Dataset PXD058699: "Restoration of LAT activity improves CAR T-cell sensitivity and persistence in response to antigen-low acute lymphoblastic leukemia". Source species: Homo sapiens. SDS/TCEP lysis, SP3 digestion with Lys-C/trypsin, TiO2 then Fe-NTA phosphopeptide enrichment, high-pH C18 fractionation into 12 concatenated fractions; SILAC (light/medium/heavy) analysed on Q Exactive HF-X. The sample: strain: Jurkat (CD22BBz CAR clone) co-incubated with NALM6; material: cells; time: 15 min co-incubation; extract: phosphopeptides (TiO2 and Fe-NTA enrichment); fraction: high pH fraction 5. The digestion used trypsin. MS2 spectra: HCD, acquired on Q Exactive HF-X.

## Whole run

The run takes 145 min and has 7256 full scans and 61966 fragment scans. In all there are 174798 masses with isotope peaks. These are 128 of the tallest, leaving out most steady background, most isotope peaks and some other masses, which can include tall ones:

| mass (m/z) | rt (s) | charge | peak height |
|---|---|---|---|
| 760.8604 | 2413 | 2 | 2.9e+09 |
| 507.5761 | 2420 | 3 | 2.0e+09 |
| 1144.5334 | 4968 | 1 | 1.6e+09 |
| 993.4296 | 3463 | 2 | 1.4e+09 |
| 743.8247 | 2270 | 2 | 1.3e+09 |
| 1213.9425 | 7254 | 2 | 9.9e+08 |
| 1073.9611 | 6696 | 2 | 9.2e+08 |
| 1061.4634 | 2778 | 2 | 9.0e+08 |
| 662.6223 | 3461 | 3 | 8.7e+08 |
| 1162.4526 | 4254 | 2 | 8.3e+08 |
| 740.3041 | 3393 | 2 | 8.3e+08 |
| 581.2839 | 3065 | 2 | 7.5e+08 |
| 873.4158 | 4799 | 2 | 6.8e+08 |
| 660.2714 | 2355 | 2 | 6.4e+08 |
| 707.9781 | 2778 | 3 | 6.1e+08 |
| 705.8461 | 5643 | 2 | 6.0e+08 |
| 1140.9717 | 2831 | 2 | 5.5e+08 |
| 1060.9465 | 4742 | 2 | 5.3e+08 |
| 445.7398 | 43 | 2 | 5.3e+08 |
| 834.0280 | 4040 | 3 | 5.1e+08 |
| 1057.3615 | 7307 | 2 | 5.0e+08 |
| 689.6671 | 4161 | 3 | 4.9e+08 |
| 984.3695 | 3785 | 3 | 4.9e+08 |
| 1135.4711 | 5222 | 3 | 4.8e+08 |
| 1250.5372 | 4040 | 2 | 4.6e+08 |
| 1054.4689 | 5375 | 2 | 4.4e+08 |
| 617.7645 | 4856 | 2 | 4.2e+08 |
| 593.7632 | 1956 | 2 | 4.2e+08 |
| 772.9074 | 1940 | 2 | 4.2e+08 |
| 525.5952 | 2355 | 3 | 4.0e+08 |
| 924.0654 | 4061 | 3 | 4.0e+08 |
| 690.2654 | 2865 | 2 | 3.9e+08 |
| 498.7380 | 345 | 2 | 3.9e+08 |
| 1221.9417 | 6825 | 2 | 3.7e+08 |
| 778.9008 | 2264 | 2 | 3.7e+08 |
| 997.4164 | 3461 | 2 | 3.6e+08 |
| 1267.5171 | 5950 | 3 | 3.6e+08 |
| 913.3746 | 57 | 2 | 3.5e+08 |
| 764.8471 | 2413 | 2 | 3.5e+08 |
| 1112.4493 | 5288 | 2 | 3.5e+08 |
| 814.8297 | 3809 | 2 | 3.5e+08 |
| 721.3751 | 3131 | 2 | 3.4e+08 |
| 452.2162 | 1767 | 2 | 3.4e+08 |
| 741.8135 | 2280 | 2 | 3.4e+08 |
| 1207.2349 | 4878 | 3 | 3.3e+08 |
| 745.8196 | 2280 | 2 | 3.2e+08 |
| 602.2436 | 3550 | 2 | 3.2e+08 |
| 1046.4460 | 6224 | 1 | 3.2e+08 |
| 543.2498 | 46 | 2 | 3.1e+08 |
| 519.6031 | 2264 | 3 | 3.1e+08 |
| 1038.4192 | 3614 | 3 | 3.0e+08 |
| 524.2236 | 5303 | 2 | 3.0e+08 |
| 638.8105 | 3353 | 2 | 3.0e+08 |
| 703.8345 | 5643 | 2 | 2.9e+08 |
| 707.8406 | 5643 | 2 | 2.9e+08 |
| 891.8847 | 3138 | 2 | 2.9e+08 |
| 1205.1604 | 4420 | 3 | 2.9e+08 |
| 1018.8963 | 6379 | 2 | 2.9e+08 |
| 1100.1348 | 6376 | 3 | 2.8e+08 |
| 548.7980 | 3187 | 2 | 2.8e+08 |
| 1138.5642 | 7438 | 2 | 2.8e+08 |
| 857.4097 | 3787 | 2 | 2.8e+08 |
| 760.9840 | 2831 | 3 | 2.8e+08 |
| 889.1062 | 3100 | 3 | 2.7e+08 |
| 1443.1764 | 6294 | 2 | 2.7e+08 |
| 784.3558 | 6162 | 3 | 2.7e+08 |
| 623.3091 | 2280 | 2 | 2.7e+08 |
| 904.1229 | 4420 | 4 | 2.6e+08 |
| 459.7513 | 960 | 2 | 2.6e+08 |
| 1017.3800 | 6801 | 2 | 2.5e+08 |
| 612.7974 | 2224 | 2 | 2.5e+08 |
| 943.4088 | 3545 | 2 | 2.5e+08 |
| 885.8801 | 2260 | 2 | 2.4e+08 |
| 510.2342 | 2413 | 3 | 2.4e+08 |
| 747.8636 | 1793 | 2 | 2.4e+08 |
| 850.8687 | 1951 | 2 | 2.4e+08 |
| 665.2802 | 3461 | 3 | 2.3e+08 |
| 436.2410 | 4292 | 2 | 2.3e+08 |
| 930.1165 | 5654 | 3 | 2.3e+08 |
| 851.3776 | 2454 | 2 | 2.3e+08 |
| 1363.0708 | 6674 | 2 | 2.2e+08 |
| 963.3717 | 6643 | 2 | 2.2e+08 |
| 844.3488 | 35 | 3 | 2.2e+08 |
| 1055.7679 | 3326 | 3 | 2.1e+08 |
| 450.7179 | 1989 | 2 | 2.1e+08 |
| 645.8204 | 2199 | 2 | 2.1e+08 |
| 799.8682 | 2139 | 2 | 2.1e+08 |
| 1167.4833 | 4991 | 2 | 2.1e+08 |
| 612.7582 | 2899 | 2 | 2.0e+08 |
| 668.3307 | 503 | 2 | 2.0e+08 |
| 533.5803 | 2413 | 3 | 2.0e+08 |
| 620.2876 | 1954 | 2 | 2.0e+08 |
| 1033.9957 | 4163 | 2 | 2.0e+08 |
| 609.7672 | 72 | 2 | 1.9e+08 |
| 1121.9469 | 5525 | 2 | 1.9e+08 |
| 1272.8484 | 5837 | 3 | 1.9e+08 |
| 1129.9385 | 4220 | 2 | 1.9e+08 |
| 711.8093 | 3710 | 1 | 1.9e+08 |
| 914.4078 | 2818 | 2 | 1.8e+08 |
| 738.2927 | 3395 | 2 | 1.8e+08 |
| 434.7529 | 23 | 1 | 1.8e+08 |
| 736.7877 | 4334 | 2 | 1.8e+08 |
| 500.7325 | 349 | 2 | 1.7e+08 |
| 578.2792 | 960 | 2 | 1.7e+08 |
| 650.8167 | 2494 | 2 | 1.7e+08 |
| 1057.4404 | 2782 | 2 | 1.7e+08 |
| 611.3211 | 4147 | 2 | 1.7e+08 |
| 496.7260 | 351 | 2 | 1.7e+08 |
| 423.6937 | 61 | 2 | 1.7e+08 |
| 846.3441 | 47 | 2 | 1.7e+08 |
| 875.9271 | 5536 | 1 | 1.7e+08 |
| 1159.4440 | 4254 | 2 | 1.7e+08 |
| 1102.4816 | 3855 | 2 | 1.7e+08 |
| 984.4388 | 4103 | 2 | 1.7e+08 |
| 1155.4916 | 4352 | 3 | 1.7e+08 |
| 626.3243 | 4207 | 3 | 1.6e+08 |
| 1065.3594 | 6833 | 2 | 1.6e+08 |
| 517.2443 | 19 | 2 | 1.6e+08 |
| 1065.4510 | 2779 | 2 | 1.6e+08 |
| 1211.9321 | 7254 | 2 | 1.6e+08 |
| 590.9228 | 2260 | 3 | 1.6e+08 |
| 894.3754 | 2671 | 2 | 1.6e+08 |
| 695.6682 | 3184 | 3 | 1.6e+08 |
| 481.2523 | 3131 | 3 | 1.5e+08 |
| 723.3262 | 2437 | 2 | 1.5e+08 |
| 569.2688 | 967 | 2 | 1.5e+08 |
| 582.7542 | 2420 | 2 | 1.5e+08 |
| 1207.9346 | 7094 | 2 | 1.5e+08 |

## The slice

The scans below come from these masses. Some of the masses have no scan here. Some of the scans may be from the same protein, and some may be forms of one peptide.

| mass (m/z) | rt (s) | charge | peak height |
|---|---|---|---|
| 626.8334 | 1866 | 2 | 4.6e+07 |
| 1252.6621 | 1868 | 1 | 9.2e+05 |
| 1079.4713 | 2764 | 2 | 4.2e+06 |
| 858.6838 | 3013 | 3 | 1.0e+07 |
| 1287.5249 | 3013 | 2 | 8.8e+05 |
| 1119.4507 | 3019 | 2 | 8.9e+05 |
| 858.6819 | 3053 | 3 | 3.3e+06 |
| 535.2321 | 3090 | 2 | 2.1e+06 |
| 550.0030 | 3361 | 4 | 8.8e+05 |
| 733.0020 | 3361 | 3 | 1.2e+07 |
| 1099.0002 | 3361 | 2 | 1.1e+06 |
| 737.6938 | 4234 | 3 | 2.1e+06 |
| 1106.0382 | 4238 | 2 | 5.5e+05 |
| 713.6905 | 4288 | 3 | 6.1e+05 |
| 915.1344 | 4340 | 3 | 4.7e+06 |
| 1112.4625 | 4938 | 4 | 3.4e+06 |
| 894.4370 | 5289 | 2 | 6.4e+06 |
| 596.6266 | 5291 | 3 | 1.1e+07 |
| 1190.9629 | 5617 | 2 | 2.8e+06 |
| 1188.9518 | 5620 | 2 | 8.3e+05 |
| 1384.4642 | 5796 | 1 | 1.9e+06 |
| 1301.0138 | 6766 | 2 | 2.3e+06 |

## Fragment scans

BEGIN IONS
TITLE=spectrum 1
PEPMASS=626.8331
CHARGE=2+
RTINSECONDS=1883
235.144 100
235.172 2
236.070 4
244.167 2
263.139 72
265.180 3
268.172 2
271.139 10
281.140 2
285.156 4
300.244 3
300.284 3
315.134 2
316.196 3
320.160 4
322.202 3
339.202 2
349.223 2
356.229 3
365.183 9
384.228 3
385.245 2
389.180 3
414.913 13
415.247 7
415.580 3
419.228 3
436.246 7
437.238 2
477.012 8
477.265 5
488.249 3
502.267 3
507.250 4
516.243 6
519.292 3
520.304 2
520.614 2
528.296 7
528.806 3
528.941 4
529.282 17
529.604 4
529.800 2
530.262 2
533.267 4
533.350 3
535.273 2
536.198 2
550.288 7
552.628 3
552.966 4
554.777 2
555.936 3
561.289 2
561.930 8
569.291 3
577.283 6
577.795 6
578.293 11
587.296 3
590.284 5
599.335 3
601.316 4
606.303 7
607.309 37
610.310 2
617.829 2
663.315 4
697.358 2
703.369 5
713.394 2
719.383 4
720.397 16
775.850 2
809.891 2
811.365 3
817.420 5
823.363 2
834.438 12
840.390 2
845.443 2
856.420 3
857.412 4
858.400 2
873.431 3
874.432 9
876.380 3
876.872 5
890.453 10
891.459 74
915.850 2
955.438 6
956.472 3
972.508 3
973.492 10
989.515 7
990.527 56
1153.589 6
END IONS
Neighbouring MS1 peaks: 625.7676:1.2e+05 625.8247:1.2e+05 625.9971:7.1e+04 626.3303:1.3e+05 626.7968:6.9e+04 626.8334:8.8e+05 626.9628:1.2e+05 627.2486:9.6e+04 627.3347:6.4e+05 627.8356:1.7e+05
Labelled peaks:
mz,ion
265.180,y2 +NK(+4.03)
322.202,y3 +G
436.246,y4 +N
550.288,y5 +N
607.309,y6 +G
720.397,y7 +L
834.438,y8 +N
891.459,y9 +G
990.527,y10 +V
1153.589,y11 +Y
263.139,b2 +VY
419.228,b4 +VG
533.267,b5 +N
817.420,b8 +LGN
590.284,y6-NH3
874.432,y9-NH3
973.492,y10-NH3
516.243,b5-NH3
235.144,a2
617.829,parent-H2O^2+
271.139,internal VGN
285.156,internal GNL
320.160,internal YVG
Leading candidate: VYVGNLGNNGNK(+4.03) - 99%

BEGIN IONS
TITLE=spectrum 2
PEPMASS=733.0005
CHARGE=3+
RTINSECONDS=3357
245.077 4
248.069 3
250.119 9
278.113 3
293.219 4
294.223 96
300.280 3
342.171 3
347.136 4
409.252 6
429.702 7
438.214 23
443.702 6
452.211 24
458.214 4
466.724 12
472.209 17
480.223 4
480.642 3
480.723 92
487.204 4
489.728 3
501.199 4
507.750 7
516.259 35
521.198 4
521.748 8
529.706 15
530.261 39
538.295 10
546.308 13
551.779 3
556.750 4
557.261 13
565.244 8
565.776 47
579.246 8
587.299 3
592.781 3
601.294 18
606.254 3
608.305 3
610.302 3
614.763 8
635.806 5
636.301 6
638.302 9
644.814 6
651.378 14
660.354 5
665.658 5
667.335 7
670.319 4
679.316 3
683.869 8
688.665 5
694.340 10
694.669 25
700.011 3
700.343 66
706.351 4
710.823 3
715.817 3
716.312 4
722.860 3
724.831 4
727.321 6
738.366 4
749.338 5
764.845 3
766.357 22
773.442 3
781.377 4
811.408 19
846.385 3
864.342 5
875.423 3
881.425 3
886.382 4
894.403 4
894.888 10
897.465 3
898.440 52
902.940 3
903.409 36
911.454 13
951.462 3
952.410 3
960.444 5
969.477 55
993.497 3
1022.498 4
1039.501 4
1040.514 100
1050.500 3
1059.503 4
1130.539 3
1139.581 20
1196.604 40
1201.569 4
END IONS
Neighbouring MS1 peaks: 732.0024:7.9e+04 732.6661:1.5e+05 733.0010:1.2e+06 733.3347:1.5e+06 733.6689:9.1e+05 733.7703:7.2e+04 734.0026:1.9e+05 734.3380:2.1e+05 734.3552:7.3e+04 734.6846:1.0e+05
Labelled peaks:
mz,ion
294.223,y2 +LR(+6.02)
409.252,y3 +D
538.295,y4 +E
651.378,y5 +L
811.408,y6 +C(+57.02)
898.440,y7 +S
969.477,y8 +A
1040.514,y9 +A
1139.581,y10 +V
1196.604,y11 +G
667.335,y12^2+ +H
960.444,y16^2+
278.113,b2 +NY
864.342,b6
501.199,b7^2+ +H
529.706,b8^2+ +G
579.246,b9^2+ +V
614.763,b10^2+ +A
951.462,y8-H2O
1022.498,y9-H2O
911.454,y16-H3PO4^2+
347.136,b3-H3PO4
638.302,b5-H3PO4
766.357,b6-H3PO4
903.409,b7-H3PO4
452.211,b7-H3PO4^2+
480.723,b8-H3PO4^2+
521.198,b8-NH3^2+
1059.503,b9-H3PO4
530.261,b9-H3PO4^2+
1130.539,b10-H3PO4
565.776,b10-H3PO4^2+
606.254,b10-NH3^2+
1201.569,b11-H3PO4
601.294,b11-H3PO4^2+
644.814,b12-H3PO4^2+
724.831,b13-H3PO4^2+
250.119,a2
700.343,parent-H3PO4^3+
727.321,parent-NH3^3+
245.077,internal ED
248.069,internal SC(+57.02)
Leading candidate: NYS(+79.97)R(+6.02)EQHGVAASC(+57.02)LEDLR(+6.02) - 99%

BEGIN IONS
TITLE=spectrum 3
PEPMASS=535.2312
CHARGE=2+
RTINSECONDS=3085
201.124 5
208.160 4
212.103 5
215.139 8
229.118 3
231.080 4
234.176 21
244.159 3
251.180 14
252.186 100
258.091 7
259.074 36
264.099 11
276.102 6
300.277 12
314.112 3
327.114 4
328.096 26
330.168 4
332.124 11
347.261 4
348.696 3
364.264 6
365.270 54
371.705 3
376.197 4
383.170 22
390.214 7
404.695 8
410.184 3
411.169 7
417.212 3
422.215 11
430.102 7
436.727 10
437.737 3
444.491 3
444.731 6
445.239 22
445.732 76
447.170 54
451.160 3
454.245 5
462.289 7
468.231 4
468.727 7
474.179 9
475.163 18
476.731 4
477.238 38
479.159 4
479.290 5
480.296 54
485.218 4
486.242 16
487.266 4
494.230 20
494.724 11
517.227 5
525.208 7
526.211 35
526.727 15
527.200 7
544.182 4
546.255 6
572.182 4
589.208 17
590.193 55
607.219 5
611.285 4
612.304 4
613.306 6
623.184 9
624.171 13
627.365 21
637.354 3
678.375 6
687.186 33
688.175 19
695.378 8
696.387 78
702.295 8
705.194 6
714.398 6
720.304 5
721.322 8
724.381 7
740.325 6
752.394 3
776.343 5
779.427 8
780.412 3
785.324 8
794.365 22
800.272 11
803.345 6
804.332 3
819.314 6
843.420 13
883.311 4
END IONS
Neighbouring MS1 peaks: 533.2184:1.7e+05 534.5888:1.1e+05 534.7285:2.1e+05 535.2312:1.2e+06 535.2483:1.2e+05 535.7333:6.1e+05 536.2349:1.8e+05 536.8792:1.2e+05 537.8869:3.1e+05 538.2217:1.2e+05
Labelled peaks:
mz,ion
252.186,y2 +TK(+4.03)
365.270,y3 +L
480.296,y4 +D
627.365,y5 +F
794.365,y6 +S(+79.97)
276.102,b2 +QM(+15.99)
705.194,b5 +S(+79.97)FD
234.176,y2-H2O
347.261,y3-H2O
462.289,y4-H2O
696.387,y6-H3PO4
348.696,y6-H3PO4^2+
843.420,y7-H3PO4
422.215,y7-H3PO4^2+
212.103,b2-CH4SO
258.091,b2-H2O
259.074,b2-NH3
607.219,b5-H3PO4
687.186,b5-H2O
688.175,b5-NH3
720.304,b6-H3PO4
800.272,b6-H2O
486.242,parent-H3PO4^2+
201.124,internal DL-CO
215.139,internal LT
229.118,internal DL
330.168,internal DLT
430.102,internal S(+79.97)FD
477.238,internal FDLT
Leading candidate: QM(+15.99)S(+79.97)FDLTK(+4.03) - 99%

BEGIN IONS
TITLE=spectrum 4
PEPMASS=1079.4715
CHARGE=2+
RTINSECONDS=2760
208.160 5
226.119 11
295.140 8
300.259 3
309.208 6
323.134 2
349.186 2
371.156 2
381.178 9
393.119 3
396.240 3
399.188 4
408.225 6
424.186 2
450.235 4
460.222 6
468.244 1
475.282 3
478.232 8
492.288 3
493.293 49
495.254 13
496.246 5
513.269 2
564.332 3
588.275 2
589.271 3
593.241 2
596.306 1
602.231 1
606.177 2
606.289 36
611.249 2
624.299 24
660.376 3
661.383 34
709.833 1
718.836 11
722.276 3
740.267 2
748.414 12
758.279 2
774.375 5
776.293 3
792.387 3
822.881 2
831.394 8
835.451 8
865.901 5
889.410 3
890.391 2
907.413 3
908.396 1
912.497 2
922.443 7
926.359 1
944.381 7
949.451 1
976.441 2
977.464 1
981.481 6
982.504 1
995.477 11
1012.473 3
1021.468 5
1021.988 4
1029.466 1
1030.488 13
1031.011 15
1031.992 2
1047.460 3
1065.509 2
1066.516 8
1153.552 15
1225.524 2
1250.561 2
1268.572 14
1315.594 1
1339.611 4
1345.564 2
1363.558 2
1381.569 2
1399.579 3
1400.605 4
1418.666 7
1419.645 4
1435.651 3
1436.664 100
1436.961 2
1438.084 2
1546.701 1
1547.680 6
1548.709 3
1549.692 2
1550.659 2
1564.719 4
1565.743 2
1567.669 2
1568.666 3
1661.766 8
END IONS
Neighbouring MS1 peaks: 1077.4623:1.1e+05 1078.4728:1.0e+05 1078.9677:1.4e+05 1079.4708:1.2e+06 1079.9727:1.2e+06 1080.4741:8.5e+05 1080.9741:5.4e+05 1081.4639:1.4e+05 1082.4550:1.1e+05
Labelled peaks:
mz,ion
208.160,y2 +GK(+4.03)
309.208,y3 +T
396.240,y4 +S
493.293,y5 +P
564.332,y6 +A
661.383,y7 +P
748.414,y8 +S
835.451,y9 +S
995.477,y10 +C(+57.02)
1066.516,y11 +A
1153.552,y12 +S
1268.572,y13 +D
1339.611,y14 +A
1436.664,y15 +P
718.836,y15^2+
1564.719,y16 +Q
1661.766,y17 +P
831.394,y17^2+
722.276,b6
475.282,y5-H2O
977.464,y10-H2O
1250.561,y13-H2O
1418.666,y15-H2O
1419.645,y15-NH3
709.833,y15-H2O^2+
1546.701,y16-H2O
822.881,y17-NH3^2+
865.901,y18-H3PO4^2+
922.443,y19-H3PO4^2+
399.188,b4-H3PO4
496.246,b5-H3PO4
624.299,b6-H3PO4
792.387,b8-H3PO4
907.413,b9-H3PO4
1225.524,b12-H3PO4
1399.579,b14-H3PO4
1567.669,b16-H3PO4
1030.488,parent-H3PO4^2+
226.119,internal PQ
371.156,internal PADS
393.119,internal S(+79.97)PQ
1568.666,b16-H3PO4 M+1
Leading candidate: ESIS(+79.97)PQPADSAC(+57.02)SSPAPSTGK(+4.03) - 99%

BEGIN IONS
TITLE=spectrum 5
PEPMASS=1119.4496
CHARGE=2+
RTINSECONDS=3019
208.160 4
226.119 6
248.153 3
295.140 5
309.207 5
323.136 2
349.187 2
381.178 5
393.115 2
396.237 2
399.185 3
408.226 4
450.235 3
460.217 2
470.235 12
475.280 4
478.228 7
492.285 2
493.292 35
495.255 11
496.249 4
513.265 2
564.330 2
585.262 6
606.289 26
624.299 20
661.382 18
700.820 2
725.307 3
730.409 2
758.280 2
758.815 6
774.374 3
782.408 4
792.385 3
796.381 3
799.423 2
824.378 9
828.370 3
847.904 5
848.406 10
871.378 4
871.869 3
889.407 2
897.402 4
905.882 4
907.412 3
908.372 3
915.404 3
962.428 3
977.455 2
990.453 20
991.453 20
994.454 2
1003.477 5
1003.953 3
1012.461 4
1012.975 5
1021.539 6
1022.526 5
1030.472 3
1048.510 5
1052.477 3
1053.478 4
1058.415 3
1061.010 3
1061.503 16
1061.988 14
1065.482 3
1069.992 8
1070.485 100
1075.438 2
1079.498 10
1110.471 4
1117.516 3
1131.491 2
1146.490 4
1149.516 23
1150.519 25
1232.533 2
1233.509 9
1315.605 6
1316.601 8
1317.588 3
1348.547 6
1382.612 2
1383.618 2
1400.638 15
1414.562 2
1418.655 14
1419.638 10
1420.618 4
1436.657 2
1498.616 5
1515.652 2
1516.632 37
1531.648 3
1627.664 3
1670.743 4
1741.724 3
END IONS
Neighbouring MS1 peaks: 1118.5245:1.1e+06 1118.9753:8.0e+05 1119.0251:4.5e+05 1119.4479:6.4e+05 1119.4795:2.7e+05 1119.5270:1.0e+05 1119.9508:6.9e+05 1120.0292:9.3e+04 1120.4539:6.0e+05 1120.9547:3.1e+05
Relative to scan 4, the neutral mass is about 79.96 Da heavier. Shared peaks include that scan's y2, y3, y4, y5, y6 and y7. Shifted by that mass: scan 4's y8 to 828.370, y9 to 915.404, y10 to 1075.438, y11 to 1146.490, y12 to 1233.509.
Labelled peaks:
mz,ion
208.160,y2 +GK(+4.03)
309.207,y3 +T
396.237,y4 +S
493.292,y5 +P
564.330,y6 +A
661.382,y7 +P
828.370,y8 +S(+79.97)
915.404,y9 +S
1075.438,y10 +C(+57.02)
1146.490,y11 +A
1233.509,y12 +S
1348.547,y13 +D
1516.632,y15 +PA
758.815,y15^2+
1741.724,y17 +PQ
871.378,y17^2+
475.280,y5-H2O
730.409,y8-H3PO4
897.402,y9-H2O
977.455,y10-H3PO4
1058.415,y10-NH3
1048.510,y11-H3PO4
1418.655,y15-H3PO4
1498.616,y15-H2O
1627.664,y16-NH3
905.882,y18-H3PO4^2+
962.428,y19-H3PO4^2+
399.185,b4-H3PO4
496.249,b5-H3PO4
624.299,b6-H3PO4
792.385,b8-H3PO4
907.412,b9-H3PO4
994.454,b10-H3PO4
1065.482,b11-H3PO4
1070.485,parent-H3PO4^2+
226.119,internal PQ
393.115,internal S(+79.97)PQ
Leading candidate: ESIS(+79.97)PQPADSAC(+57.02)SS(+79.97)PAPSTGK(+4.03) - 95%

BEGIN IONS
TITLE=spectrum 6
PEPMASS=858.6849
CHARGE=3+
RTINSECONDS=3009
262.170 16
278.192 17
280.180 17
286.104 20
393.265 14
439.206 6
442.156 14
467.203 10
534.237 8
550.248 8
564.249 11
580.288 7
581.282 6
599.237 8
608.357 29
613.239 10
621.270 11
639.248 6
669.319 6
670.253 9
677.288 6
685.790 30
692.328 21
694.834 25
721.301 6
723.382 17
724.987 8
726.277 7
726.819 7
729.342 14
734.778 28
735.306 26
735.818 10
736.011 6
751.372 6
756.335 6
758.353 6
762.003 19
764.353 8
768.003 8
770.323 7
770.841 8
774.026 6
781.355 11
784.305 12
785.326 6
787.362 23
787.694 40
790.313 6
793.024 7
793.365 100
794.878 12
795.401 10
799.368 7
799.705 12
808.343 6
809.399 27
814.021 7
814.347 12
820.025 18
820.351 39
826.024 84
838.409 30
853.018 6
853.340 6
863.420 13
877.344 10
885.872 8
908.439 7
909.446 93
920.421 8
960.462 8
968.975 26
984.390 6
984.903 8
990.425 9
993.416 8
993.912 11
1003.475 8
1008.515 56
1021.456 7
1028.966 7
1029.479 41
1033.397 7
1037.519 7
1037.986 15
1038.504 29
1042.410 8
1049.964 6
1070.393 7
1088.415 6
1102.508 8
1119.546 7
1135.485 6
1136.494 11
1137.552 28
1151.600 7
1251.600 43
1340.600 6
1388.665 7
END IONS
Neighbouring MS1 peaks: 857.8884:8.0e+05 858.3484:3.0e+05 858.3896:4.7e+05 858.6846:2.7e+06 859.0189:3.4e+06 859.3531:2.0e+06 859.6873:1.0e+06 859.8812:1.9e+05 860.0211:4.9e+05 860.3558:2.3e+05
Labelled peaks:
mz,ion
280.180,y2 +EK(+4.03)
393.265,y3 +L
608.357,y5 +SQ
723.382,y6 +D
838.409,y7 +D
909.446,y8 +A
1008.515,y9 +V
1137.552,y10 +E
1251.600,y11 +N
1388.665,y12 +H
694.834,y12^2+
751.372,y13^2+ +L
863.420,y15^2+ +HS
968.975,y17^2+ +PN
262.170,y2-H2O
1119.546,y10-H2O
960.462,y17-NH3^2+
1003.475,y18-H3PO4^2+
286.104,b3-H3PO4
1088.415,b10-H3PO4
613.239,b11-H3PO4^2+
670.253,b12-H3PO4^2+
734.778,b13-H3PO4^2+
784.305,b14-H3PO4^2+
877.344,b16-H3PO4^2+
1042.410,b19-H3PO4^2+
826.024,parent-H3PO4^3+
Leading candidate: SS(+79.97)ESS(+79.97)PNHSLHNEVADDSQLEK(+4.03) - 40%; else SSES(+79.97)S(+79.97)PNHSLHNEVADDSQLEK(+4.03) - 30%; else S(+79.97)SESS(+79.97)PNHSLHNEVADDSQLEK(+4.03) - 25%

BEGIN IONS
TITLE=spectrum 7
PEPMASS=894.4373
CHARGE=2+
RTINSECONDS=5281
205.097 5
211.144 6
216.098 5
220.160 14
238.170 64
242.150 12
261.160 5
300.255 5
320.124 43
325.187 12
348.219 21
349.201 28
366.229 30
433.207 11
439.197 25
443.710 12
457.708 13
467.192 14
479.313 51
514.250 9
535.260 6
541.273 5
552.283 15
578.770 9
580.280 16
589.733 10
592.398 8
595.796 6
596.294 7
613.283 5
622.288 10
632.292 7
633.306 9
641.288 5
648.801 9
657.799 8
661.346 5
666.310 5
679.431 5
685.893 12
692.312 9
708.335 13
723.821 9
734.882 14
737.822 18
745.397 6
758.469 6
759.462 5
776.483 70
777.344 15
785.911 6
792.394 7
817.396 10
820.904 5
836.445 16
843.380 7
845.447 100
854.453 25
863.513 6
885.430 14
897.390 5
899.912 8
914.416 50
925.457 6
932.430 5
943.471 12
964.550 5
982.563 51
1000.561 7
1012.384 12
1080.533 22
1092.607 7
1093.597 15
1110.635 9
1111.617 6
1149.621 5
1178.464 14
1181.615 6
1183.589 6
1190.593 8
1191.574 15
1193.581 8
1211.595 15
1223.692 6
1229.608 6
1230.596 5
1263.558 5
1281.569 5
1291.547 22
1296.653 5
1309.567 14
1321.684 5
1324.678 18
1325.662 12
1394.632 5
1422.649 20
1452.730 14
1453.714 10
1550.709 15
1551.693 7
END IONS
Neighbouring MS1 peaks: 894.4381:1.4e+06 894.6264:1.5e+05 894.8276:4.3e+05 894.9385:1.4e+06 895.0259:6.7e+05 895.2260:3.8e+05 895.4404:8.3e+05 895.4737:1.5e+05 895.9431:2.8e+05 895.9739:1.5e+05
Labelled peaks:
mz,ion
238.170,y2 +SK(+4.03)
366.229,y3 +Q
479.313,y4 +L
592.398,y5 +I
679.431,y6 +S
776.483,y7 +P
1080.533,y9 +HS(+79.97)
1321.684,y11 +LQ
661.346,y11^2+
734.882,y12^2+ +F
792.394,y13^2+ +D
820.904,y14^2+ +G
205.097,b2 +FG
320.124,b3 +D
467.192,b4 +F
580.280,b5 +L
708.335,b6 +Q
1012.384,b8 +HS(+79.97)
1309.567,b11 +PSI
1422.649,b12 +L
1550.709,b13 +Q
220.160,y2-H2O
348.219,y3-H2O
349.201,y3-NH3
758.469,y7-H2O
759.462,y7-NH3
982.563,y9-H3PO4
1190.593,y10-H2O
1191.574,y10-NH3
595.796,y10-H2O^2+
596.294,y10-NH3^2+
685.893,y12-H3PO4^2+
914.416,b8-H3PO4
457.708,b8-H3PO4^2+
1178.464,b10-H2O
589.733,b10-H2O^2+
1211.595,b11-H3PO4
1291.547,b11-H2O
1324.678,b12-H3PO4
1452.730,b13-H3PO4
439.197,a4
552.283,a5
1281.569,a11
845.447,parent-H3PO4^2+
885.430,parent-H2O^2+
216.098,internal QS
242.150,internal LQ
261.160,internal FL
433.207,internal GDFL
Leading candidate: FGDFLQHS(+79.97)PSILQSK(+4.03) - 99%

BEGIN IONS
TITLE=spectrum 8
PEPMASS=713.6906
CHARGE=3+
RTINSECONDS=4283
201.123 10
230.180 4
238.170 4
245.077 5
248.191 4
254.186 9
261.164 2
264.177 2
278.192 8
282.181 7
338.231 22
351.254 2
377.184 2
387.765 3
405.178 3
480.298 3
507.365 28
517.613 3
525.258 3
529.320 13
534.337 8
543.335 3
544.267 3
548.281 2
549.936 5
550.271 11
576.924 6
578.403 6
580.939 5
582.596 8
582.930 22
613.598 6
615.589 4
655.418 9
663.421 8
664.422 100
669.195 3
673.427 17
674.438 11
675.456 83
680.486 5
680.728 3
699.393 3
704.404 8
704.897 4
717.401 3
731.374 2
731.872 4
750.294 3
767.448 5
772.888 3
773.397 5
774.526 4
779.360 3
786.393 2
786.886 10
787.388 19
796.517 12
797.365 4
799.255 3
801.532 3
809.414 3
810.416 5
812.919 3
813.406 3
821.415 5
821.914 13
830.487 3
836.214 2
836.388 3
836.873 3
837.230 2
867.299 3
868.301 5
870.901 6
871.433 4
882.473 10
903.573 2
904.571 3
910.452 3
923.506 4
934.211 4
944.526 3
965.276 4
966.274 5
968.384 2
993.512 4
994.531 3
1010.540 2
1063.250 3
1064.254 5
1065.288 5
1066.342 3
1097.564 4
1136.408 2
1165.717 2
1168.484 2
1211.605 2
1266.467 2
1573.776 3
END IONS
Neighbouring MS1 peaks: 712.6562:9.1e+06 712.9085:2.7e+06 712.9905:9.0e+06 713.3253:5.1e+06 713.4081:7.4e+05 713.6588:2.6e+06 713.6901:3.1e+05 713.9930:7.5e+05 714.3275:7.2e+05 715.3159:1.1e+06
Labelled peaks:
mz,ion
238.170,y2 +SK(+4.03)
351.254,y3 +I
480.298,y4 +E
767.448,y7 +SSI
882.473,y8 +D
1010.540,y9 +Q
1097.564,y10 +S
1211.605,y11 +N
264.177,b2 +R(+6.02)T
993.512,y9-NH3
543.335,b5-H3PO4
717.401,b7-H3PO4
797.365,b7-H2O
830.487,b8-H3PO4
910.452,b8-H2O
944.526,b9-H3PO4
Leading candidate: R(+6.02)TPS(+79.97)LSSLNSQDSSIEISK(+4.03) - 40%; else R(+6.02)TPSLS(+79.97)SLNSQDSSIEISK(+4.03) - 30%; else R(+6.02)TPSLSS(+79.97)LNSQDSSIEISK(+4.03) - 15%

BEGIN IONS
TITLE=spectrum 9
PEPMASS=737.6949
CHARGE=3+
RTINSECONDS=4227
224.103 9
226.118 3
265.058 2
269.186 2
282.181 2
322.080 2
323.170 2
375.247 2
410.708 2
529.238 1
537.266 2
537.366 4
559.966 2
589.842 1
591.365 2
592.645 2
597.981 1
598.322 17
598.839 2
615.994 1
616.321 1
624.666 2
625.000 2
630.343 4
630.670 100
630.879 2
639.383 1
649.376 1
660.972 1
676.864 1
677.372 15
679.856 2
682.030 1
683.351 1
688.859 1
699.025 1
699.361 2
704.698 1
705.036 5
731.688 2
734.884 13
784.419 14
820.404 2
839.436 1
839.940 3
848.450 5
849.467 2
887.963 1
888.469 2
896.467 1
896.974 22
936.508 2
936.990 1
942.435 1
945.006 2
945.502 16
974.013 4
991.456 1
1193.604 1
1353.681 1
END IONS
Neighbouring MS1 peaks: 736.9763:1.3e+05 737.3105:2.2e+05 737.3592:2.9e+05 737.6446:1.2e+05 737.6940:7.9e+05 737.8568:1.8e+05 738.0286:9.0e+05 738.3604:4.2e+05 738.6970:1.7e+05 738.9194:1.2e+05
Labelled peaks:
mz,ion
375.247,y3 +PPR(+6.02)
537.366,y4 +R(+6.02)
269.186,y4^2+
677.372,y12^2+
734.884,y13^2+ +D
784.419,y14^2+ +V
848.450,y15^2+ +Q
896.974,y16^2+ +P
945.502,y17^2+ +P
630.670,y17^3+
974.013,y18^2+ +G
682.030,y19^3+ +P
265.058,b2 +S(+79.97)P
322.080,b3 +G
649.376,y5-NH3
839.436,y15-H2O^2+
839.940,y15-NH3^2+
887.963,y16-H2O^2+
888.469,y16-NH3^2+
936.990,y17-NH3^2+
224.103,b3-H3PO4
705.036,parent-H3PO4^3+
731.688,parent-H2O^3+
226.118,internal PQ
323.170,internal PPQ
537.266,internal PPQVD
Leading candidate: S(+79.97)PGPPQVDGTPTMSLER(+6.02)PPR(+6.02) - 90%

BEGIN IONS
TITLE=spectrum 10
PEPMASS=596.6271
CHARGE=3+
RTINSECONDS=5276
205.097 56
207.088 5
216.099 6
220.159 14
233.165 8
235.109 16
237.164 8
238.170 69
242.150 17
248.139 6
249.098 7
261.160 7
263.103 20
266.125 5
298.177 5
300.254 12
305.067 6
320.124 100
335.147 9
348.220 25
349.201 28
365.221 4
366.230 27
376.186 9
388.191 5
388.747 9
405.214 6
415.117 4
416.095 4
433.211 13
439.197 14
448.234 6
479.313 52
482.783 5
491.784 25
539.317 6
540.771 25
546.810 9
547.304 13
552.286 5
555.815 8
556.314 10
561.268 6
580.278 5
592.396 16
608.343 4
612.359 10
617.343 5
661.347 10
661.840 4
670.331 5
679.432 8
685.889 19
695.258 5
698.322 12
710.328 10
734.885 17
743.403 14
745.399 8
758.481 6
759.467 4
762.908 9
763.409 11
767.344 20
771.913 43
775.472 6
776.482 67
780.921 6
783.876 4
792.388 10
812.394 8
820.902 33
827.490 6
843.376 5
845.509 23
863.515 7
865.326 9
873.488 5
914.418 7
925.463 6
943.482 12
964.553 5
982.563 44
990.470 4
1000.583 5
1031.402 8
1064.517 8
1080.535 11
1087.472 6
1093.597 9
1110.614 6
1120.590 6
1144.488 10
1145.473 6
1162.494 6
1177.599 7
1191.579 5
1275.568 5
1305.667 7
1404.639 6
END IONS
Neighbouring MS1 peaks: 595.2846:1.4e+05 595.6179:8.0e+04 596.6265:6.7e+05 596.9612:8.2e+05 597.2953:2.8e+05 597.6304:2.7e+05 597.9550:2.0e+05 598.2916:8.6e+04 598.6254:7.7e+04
Same neutral mass as scan 7, in a different charge state and at about the same time. Recurring here: scan 7's y5, y6, y7, y9, y11^2+, y12^2+, y13^2+ and y14^2+.
Labelled peaks:
mz,ion
238.170,y2 +SK(+4.03)
366.230,y3 +Q
479.313,y4 +L
592.396,y5 +I
679.432,y6 +S
776.482,y7 +P
388.747,y7^2+
943.482,y8 +S(+79.97)
1080.535,y9 +H
540.771,y9^2+
661.347,y11^2+ +LQ
734.885,y12^2+ +F
792.388,y13^2+ +D
820.902,y14^2+ +G
205.097,b2 +FG
320.124,b3 +D
580.278,b5 +FL
220.159,y2-H2O
348.220,y3-H2O
349.201,y3-NH3
758.481,y7-H2O
845.509,y8-H3PO4
925.463,y8-H2O
982.563,y9-H3PO4
491.784,y9-H3PO4^2+
1110.614,y10-H3PO4
1191.579,y10-NH3
555.815,y10-H3PO4^2+
612.359,y11-H3PO4^2+
685.889,y12-H3PO4^2+
743.403,y13-H3PO4^2+
783.876,y13-NH3^2+
771.913,y14-H3PO4^2+
812.394,y14-NH3^2+
914.418,b8-H3PO4
1404.639,b12-H2O
767.344,b13-NH3^2+
552.286,a5
216.099,internal QS
233.165,internal FL-CO
235.109,internal DF-CO
242.150,internal LQ
261.160,internal FL
263.103,internal DF
266.125,internal QH
298.177,internal PSI
305.067,internal HS(+79.97)
376.186,internal DFL
433.211,internal GDFL
539.317,internal PSILQ
556.314,y10-H3PO4^2+ M+1
Leading candidate: FGDFLQHS(+79.97)PSILQSK(+4.03) - 99%

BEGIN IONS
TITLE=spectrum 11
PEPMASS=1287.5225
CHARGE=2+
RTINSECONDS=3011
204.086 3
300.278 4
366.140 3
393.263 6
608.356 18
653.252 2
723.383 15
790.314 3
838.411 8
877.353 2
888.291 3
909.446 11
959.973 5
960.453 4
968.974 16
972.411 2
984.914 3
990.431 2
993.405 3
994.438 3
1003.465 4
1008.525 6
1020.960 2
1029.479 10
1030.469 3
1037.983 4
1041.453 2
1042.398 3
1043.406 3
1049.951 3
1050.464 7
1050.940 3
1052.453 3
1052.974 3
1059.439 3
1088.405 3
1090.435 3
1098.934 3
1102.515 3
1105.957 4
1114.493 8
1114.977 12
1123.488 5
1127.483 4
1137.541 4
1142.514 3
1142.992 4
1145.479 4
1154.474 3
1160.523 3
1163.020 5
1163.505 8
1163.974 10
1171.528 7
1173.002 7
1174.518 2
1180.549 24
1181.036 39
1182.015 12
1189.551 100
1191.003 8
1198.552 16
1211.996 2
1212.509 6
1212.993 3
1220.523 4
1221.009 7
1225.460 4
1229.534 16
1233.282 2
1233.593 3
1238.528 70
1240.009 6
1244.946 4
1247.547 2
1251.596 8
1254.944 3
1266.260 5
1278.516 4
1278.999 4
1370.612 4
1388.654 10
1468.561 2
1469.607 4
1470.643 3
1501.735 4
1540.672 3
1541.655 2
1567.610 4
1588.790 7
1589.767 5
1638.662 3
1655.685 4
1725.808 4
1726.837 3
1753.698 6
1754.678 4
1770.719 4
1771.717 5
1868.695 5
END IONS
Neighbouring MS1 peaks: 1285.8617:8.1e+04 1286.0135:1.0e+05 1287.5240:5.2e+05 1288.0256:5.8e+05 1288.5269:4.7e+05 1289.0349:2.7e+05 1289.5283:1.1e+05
Labelled peaks:
mz,ion
393.263,y3 +LEK(+4.03)
608.356,y5 +SQ
723.383,y6 +D
838.411,y7 +D
909.446,y8 +A
1008.525,y9 +V
1137.541,y10 +E
1251.596,y11 +N
1388.654,y12 +H
1501.735,y13 +L
1588.790,y14 +S
1725.808,y15 +H
968.974,y17^2+ +PN
1052.453,y18^2+ +S(+79.97)
1160.523,y20^2+ +ES
1233.593,y11-H2O
959.973,y17-H2O^2+
960.453,y17-NH3^2+
1003.465,y18-H3PO4^2+
888.291,b8-H3PO4
1088.405,b10-H3PO4
1225.460,b11-H3PO4
1468.561,b13-H3PO4
1567.610,b14-H3PO4
1638.662,b15-H3PO4
1753.698,b16-H3PO4
877.353,b16-H3PO4^2+
1868.695,b17-H3PO4
1042.398,b19-H3PO4^2+
1098.934,b20-H3PO4^2+
1238.528,parent-H3PO4^2+
1278.516,parent-H2O^2+
1278.999,parent-NH3^2+
Leading candidate: S(+79.97)SESS(+79.97)PNHSLHNEVADDSQLEK(+4.03) - 70%; else SS(+79.97)ESS(+79.97)PNHSLHNEVADDSQLEK(+4.03) - 10%; else SSES(+79.97)S(+79.97)PNHSLHNEVADDSQLEK(+4.03) - 10%; else S(+79.97)SES(+79.97)SPNHSLHNEVADDSQLEK(+4.03) - 5%

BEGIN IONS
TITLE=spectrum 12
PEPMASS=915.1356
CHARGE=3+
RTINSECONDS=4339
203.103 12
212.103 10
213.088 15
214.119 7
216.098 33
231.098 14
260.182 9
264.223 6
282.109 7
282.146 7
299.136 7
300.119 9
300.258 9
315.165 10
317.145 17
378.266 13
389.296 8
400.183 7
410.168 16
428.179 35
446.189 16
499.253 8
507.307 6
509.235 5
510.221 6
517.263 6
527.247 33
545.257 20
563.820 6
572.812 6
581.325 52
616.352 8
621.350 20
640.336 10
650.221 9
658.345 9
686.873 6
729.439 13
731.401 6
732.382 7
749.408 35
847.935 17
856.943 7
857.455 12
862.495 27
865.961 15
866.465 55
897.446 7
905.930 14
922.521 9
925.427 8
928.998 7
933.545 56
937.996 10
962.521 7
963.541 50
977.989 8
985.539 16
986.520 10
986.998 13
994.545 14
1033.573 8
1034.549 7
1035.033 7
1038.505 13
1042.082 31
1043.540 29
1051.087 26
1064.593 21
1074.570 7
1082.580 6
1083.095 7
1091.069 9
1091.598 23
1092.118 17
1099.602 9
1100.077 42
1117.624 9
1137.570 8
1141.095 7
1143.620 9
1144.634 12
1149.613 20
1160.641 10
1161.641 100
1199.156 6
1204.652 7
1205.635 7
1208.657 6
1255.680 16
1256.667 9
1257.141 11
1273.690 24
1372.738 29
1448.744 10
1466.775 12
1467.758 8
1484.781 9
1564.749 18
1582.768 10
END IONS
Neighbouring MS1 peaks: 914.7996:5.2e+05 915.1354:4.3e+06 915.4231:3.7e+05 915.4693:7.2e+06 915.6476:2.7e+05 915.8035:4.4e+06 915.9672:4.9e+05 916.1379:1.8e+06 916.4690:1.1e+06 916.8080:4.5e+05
Labelled peaks:
mz,ion
264.223,y2 +LK(+4.03)
378.266,y3 +N
507.307,y4 +E
621.350,y5 +N
749.408,y6 +Q
862.495,y7 +I
963.541,y8 +T
1064.593,y9 +T
1161.641,y10 +P
581.325,y10^2+
1372.738,y12 +PN
686.873,y12^2+
905.930,y16^2+
986.998,y17^2+ +R(+6.02)
1043.540,y18^2+ +L
1100.077,y19^2+ +I
1149.613,y20^2+ +V
1257.141,y22^2+ +SQ
231.098,b2 +ET
446.189,b4 +SQ
545.257,b5 +V
658.345,b6 +I
933.545,b8 +LR(+6.02)
1117.624,b10 +PS
1204.652,b11 +S
1582.768,b14 +S(+79.97)PN
731.401,y6-H2O
732.382,y6-NH3
1143.620,y10-H2O
572.812,y10-NH3^2+
856.943,y16-H3PO4^2+
937.996,y17-H3PO4^2+
977.989,y17-H2O^2+
994.545,y18-H3PO4^2+
1051.087,y19-H3PO4^2+
1091.069,y19-H2O^2+
1141.095,y20-NH3^2+
213.088,b2-H2O
300.119,b3-H2O
428.179,b4-H2O
527.247,b5-H2O
640.336,b6-H2O
1273.690,b12-H3PO4
1484.781,b14-H3PO4
1564.749,b14-H2O
203.103,a2
517.263,a5
212.103,internal PN
216.098,internal SQ
260.182,internal R(+6.02)P
299.136,internal TSQ-H2O
315.165,internal SQV
317.145,internal TSQ
389.296,internal ILR(+6.02)
650.221,internal PSSS(+79.97)PN
Leading candidate: ETSQVILR(+6.02)PSSS(+79.97)PNPTTIQNENLK(+4.03) - 80%; else ETSQVILR(+6.02)PSS(+79.97)SPNPTTIQNENLK(+4.03) - 15%

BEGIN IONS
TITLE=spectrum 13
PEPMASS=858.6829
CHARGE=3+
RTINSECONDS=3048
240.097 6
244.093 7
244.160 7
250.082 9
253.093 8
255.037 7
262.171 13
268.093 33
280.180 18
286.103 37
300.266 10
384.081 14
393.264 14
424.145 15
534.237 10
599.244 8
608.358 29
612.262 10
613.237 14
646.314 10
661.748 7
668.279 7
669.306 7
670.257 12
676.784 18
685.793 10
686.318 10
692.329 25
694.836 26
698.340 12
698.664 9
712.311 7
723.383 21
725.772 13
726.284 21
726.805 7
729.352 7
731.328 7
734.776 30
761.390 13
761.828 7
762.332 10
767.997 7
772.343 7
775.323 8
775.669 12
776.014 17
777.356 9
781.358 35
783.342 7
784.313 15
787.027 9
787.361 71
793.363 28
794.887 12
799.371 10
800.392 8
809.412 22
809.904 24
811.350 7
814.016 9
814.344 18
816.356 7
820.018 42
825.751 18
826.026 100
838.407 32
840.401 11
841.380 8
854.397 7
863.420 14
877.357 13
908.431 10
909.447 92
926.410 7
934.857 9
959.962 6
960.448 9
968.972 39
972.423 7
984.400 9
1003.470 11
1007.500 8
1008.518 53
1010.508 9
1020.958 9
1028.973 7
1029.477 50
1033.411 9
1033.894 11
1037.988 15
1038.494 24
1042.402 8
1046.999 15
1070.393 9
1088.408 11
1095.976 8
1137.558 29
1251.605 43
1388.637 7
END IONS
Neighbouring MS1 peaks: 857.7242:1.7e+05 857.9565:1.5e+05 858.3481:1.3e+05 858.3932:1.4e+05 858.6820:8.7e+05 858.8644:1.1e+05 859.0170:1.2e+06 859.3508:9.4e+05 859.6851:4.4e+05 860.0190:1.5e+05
Labelled peaks:
mz,ion
280.180,y2 +EK(+4.03)
393.264,y3 +L
608.358,y5 +SQ
723.383,y6 +D
838.407,y7 +D
909.447,y8 +A
1008.518,y9 +V
1137.558,y10 +E
1251.605,y11 +N
694.836,y12^2+ +H
794.887,y14^2+ +SL
863.420,y15^2+ +H
968.972,y17^2+ +PN
1095.976,y19^2+ +SS(+79.97)
255.037,b2 +SS(+79.97)
384.081,b3 +E
262.171,y2-H2O
686.318,y12-NH3^2+
959.962,y17-H2O^2+
960.448,y17-NH3^2+
1003.470,y18-H3PO4^2+
1046.999,y19-H3PO4^2+
286.103,b3-H3PO4
1088.408,b10-H3PO4
613.237,b11-H3PO4^2+
670.257,b12-H3PO4^2+
734.776,b13-H3PO4^2+
784.313,b14-H3PO4^2+
877.357,b16-H3PO4^2+
934.857,b17-H3PO4^2+
1042.402,b19-H3PO4^2+
826.026,parent-H3PO4^3+
244.093,internal NE
Leading candidate: SS(+79.97)ESS(+79.97)PNHSLHNEVADDSQLEK(+4.03) - 55%; else S(+79.97)SESS(+79.97)PNHSLHNEVADDSQLEK(+4.03) - 35%; else SS(+79.97)ES(+79.97)SPNHSLHNEVADDSQLEK(+4.03) - 5%

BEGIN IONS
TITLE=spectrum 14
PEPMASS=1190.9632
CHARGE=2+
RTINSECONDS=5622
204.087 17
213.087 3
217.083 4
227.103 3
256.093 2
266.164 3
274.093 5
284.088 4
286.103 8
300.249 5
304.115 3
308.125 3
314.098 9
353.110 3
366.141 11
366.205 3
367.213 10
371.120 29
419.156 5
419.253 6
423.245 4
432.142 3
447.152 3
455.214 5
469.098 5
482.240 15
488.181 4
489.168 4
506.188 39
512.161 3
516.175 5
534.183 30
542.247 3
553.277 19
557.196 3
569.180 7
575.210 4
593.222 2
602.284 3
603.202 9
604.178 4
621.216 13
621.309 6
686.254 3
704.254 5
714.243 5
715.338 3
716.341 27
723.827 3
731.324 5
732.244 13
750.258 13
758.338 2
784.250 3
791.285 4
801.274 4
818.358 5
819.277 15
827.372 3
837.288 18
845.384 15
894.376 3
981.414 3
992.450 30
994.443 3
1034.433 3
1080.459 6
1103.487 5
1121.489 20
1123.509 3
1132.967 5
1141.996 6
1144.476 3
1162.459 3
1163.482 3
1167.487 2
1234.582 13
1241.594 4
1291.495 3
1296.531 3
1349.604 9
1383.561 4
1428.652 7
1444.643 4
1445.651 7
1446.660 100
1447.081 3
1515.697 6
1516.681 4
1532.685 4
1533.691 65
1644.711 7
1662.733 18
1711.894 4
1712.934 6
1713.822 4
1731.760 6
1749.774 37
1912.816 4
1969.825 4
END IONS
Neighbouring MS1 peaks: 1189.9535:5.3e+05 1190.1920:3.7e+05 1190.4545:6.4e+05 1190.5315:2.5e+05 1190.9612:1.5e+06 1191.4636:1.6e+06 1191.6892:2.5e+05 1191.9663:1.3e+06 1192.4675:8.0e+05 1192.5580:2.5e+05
Labelled peaks:
mz,ion
266.164,y2 +DK(+4.03)
367.213,y3 +T
482.240,y4 +D
553.277,y5 +A
716.341,y6 +Y
845.384,y7 +E
992.450,y8 +F
1121.489,y9 +E
1234.582,y10 +L
1349.604,y11 +D
1446.660,y12 +P
723.827,y12^2+
1533.691,y13 +S
1662.733,y14 +E
1749.774,y15 +S
1912.816,y16 +Y
469.098,b4
827.372,y7-H2O
1103.487,y9-H2O
1428.652,y12-H2O
758.338,y13-H2O^2+
1644.711,y14-H2O
1731.760,y15-H2O
314.098,b3-H3PO4
371.120,b4-H3PO4
534.183,b5-H3PO4
621.216,b6-H3PO4
750.258,b7-H3PO4
837.288,b8-H3PO4
1162.459,b11-H3PO4
1291.495,b12-H3PO4
213.087,internal PD
217.083,internal SE
286.103,internal SES-H2O
304.115,internal SES
308.125,internal GYS
455.214,internal PDLE
602.284,internal PDLEF
731.324,internal PDLEFE
Leading candidate: DS(+79.97)EGYSESPDLEFEYADTDK(+4.03) - 99%

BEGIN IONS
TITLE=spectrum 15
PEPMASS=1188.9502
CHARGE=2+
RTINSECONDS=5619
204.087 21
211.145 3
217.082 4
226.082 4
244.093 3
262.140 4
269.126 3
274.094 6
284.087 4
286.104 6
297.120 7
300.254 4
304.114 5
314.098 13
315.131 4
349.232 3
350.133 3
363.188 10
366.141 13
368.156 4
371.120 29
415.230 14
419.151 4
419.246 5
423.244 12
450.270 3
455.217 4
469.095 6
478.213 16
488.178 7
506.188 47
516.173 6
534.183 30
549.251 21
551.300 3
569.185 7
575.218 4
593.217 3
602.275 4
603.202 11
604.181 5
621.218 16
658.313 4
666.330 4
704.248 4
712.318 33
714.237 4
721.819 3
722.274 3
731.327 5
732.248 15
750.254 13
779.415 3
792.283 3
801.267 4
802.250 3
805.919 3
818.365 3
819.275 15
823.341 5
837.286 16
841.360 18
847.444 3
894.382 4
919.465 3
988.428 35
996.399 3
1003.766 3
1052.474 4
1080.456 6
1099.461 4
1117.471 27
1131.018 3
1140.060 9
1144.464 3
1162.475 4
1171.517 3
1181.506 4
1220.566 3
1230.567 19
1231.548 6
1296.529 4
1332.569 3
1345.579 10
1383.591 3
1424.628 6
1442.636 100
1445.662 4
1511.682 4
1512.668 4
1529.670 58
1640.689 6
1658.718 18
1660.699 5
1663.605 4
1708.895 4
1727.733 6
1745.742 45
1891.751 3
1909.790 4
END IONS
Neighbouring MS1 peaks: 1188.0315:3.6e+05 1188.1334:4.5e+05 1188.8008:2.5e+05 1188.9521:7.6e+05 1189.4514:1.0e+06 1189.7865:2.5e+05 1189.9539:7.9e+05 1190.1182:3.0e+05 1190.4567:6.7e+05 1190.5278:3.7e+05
Against scan 14, the neutral mass is about 4.03 Da lighter. The peaks in common include that scan's b4. Moved by the same mass: that scan's y2 to 262.140, y3 to 363.188, y4 to 478.213, y5 to 549.251, y6 to 712.318.
Labelled peaks:
mz,ion
262.140,y2 +DK
363.188,y3 +T
478.213,y4 +D
549.251,y5 +A
712.318,y6 +Y
841.360,y7 +E
988.428,y8 +F
1117.471,y9 +E
1230.567,y10 +L
1345.579,y11 +D
1442.636,y12 +P
721.819,y12^2+
1529.670,y13 +S
1658.718,y14 +E
1745.742,y15 +S
469.095,b4
823.341,y7-H2O
1099.461,y9-H2O
1424.628,y12-H2O
1640.689,y14-H2O
1727.733,y15-H2O
314.098,b3-H3PO4
371.120,b4-H3PO4
534.183,b5-H3PO4
621.218,b6-H3PO4
750.254,b7-H3PO4
837.286,b8-H3PO4
217.082,internal SE
286.104,internal SES-H2O
304.114,internal SES
350.133,internal EGY
455.217,internal PDLE
731.327,internal PDLEFE
Leading candidate: DS(+79.97)EGYSESPDLEFEYADTDK - 99%

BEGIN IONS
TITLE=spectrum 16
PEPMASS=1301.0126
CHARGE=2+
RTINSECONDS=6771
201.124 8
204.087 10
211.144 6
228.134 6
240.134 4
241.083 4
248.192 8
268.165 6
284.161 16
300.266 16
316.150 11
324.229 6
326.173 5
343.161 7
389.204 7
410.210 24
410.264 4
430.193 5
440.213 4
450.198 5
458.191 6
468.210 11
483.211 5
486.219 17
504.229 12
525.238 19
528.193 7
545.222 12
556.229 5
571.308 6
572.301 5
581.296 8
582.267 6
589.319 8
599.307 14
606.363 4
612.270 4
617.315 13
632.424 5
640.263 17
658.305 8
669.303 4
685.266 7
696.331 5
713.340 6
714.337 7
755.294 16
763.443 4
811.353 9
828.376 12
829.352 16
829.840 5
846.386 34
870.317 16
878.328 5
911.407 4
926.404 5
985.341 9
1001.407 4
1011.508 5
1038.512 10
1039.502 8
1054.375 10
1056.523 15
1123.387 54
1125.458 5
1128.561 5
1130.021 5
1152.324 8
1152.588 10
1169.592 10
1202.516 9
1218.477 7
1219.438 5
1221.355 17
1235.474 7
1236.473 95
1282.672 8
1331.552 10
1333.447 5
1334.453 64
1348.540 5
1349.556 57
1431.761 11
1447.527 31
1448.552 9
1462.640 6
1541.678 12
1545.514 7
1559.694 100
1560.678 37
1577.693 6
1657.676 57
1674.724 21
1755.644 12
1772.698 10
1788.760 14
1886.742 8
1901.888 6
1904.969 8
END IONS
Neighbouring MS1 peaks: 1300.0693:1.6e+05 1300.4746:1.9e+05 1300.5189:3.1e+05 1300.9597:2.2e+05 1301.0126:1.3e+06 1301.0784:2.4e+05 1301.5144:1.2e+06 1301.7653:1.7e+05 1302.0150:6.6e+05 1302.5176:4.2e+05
Labelled peaks:
mz,ion
410.210,y3 +NDR(+6.02)
525.238,y4 +D
640.263,y5 +D
755.294,y6 +D
870.317,y7 +D
985.341,y8 +D
1545.514,y12
1755.644,y14 +PI
878.328,y14^2+
389.204,b4
504.229,b5 +D
617.315,b6 +L
846.386,b8 +ND
1056.523,b10 +PI
1054.375,y9-H3PO4
1221.355,y10-H3PO4
1334.453,y11-H3PO4
1447.527,y12-H3PO4
1657.676,y14-H3PO4
1772.698,y15-H3PO4
1886.742,y16-H3PO4
284.161,b3-H2O
486.219,b5-H2O
599.307,b6-H2O
713.340,b7-H2O
714.337,b7-NH3
828.376,b8-H2O
829.352,b8-NH3
926.404,b9-NH3
1038.512,b10-H2O
1039.502,b10-NH3
1152.588,b11-NH3
589.319,a6
201.124,internal SL
211.144,internal PI
228.134,internal LN
316.150,internal LSD
324.229,internal PII
326.173,internal DPI
343.161,internal DLN
430.193,internal SDLN
440.213,internal LNDP
458.191,internal DLND
Leading candidate: TSLSDLNDPIILS(+79.97)S(+79.97)DDDDDNDR(+6.02) - 99%

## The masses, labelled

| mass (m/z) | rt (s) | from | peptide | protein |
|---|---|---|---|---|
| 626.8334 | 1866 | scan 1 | VYVGNLGNNGNK(+4.03) | SRSF3 |
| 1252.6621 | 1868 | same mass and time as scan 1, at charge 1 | VYVGNLGNNGNK(+4.03) | SRSF3 |
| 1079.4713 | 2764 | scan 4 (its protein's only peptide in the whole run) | ESIS(+79.97)PQPADSAC(+57.02)SSPAPSTGK(+4.03) | SENP6 (rests on one peptide) |
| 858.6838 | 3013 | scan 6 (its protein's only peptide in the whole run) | SS(+79.97)ESS(+79.97)PNHSLHNEVADDSQLEK(+4.03) (site uncertain) | KIDINS220 (rests on one peptide) |
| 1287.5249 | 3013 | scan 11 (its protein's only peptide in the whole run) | S(+79.97)SESS(+79.97)PNHSLHNEVADDSQLEK(+4.03) (site uncertain) | KIDINS220 (rests on one peptide) |
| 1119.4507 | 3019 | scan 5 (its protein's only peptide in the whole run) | ESIS(+79.97)PQPADSAC(+57.02)SS(+79.97)PAPSTGK(+4.03) | SENP6 (rests on one peptide) |
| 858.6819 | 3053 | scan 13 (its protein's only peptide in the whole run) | SS(+79.97)ESS(+79.97)PNHSLHNEVADDSQLEK(+4.03) (site uncertain) | KIDINS220 (rests on one peptide) |
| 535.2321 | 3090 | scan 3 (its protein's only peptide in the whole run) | QM(+15.99)S(+79.97)FDLTK(+4.03) | KIDINS220 (rests on one peptide) |
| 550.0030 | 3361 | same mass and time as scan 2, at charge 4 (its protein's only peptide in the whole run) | NYS(+79.97)R(+6.02)EQHGVAASC(+57.02)LEDLR(+6.02) | DFFA (rests on one peptide) |
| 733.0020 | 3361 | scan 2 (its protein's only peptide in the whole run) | NYS(+79.97)R(+6.02)EQHGVAASC(+57.02)LEDLR(+6.02) | DFFA (rests on one peptide) |
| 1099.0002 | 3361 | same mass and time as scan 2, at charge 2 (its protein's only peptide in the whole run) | NYS(+79.97)R(+6.02)EQHGVAASC(+57.02)LEDLR(+6.02) | DFFA (rests on one peptide) |
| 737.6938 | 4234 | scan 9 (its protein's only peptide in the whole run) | S(+79.97)PGPPQVDGTPTMSLER(+6.02)PPR(+6.02) | PIK3AP1 (rests on one peptide) |
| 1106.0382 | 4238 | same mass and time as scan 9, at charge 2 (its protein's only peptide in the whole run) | S(+79.97)PGPPQVDGTPTMSLER(+6.02)PPR(+6.02) | PIK3AP1 (rests on one peptide) |
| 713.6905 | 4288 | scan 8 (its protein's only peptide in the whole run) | R(+6.02)TPS(+79.97)LSSLNSQDSSIEISK(+4.03) (site uncertain) | KIDINS220 (rests on one peptide) |
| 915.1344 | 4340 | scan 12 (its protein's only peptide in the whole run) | ETSQVILR(+6.02)PSSS(+79.97)PNPTTIQNENLK(+4.03) (site uncertain) | KIDINS220 (rests on one peptide) |
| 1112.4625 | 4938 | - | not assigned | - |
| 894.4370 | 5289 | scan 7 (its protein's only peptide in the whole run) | FGDFLQHS(+79.97)PSILQSK(+4.03) | KIF20B (rests on one peptide) |
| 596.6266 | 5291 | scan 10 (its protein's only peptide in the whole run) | FGDFLQHS(+79.97)PSILQSK(+4.03) | KIF20B (rests on one peptide) |
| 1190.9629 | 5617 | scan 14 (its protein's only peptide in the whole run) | DS(+79.97)EGYSESPDLEFEYADTDK(+4.03) | STRIP1 (rests on one peptide) |
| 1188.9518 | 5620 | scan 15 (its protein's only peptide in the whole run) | DS(+79.97)EGYSESPDLEFEYADTDK | STRIP1 (rests on one peptide) |
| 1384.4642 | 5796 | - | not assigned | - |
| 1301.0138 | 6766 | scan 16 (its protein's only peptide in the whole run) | TSLSDLNDPIILS(+79.97)S(+79.97)DDDDDNDR(+6.02) | SENP6 (rests on one peptide) |

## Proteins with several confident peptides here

- Scans 3, 6, 8, 11, 12 and 13: 4 peptides of Kinase D-interacting substrate of 220 kDa (KIDINS220, Q9ULH0). These scans cover residues 916-923, 1356-1374, 1590-1611 and 1707-1730 of its 1771 residues.
- Scans 4, 5 and 16: 2 peptides of Sentrin-specific protease 6 (SENP6, Q9GZR1). These scans cover residues 323-344 and 349-369 of its 1112 residues.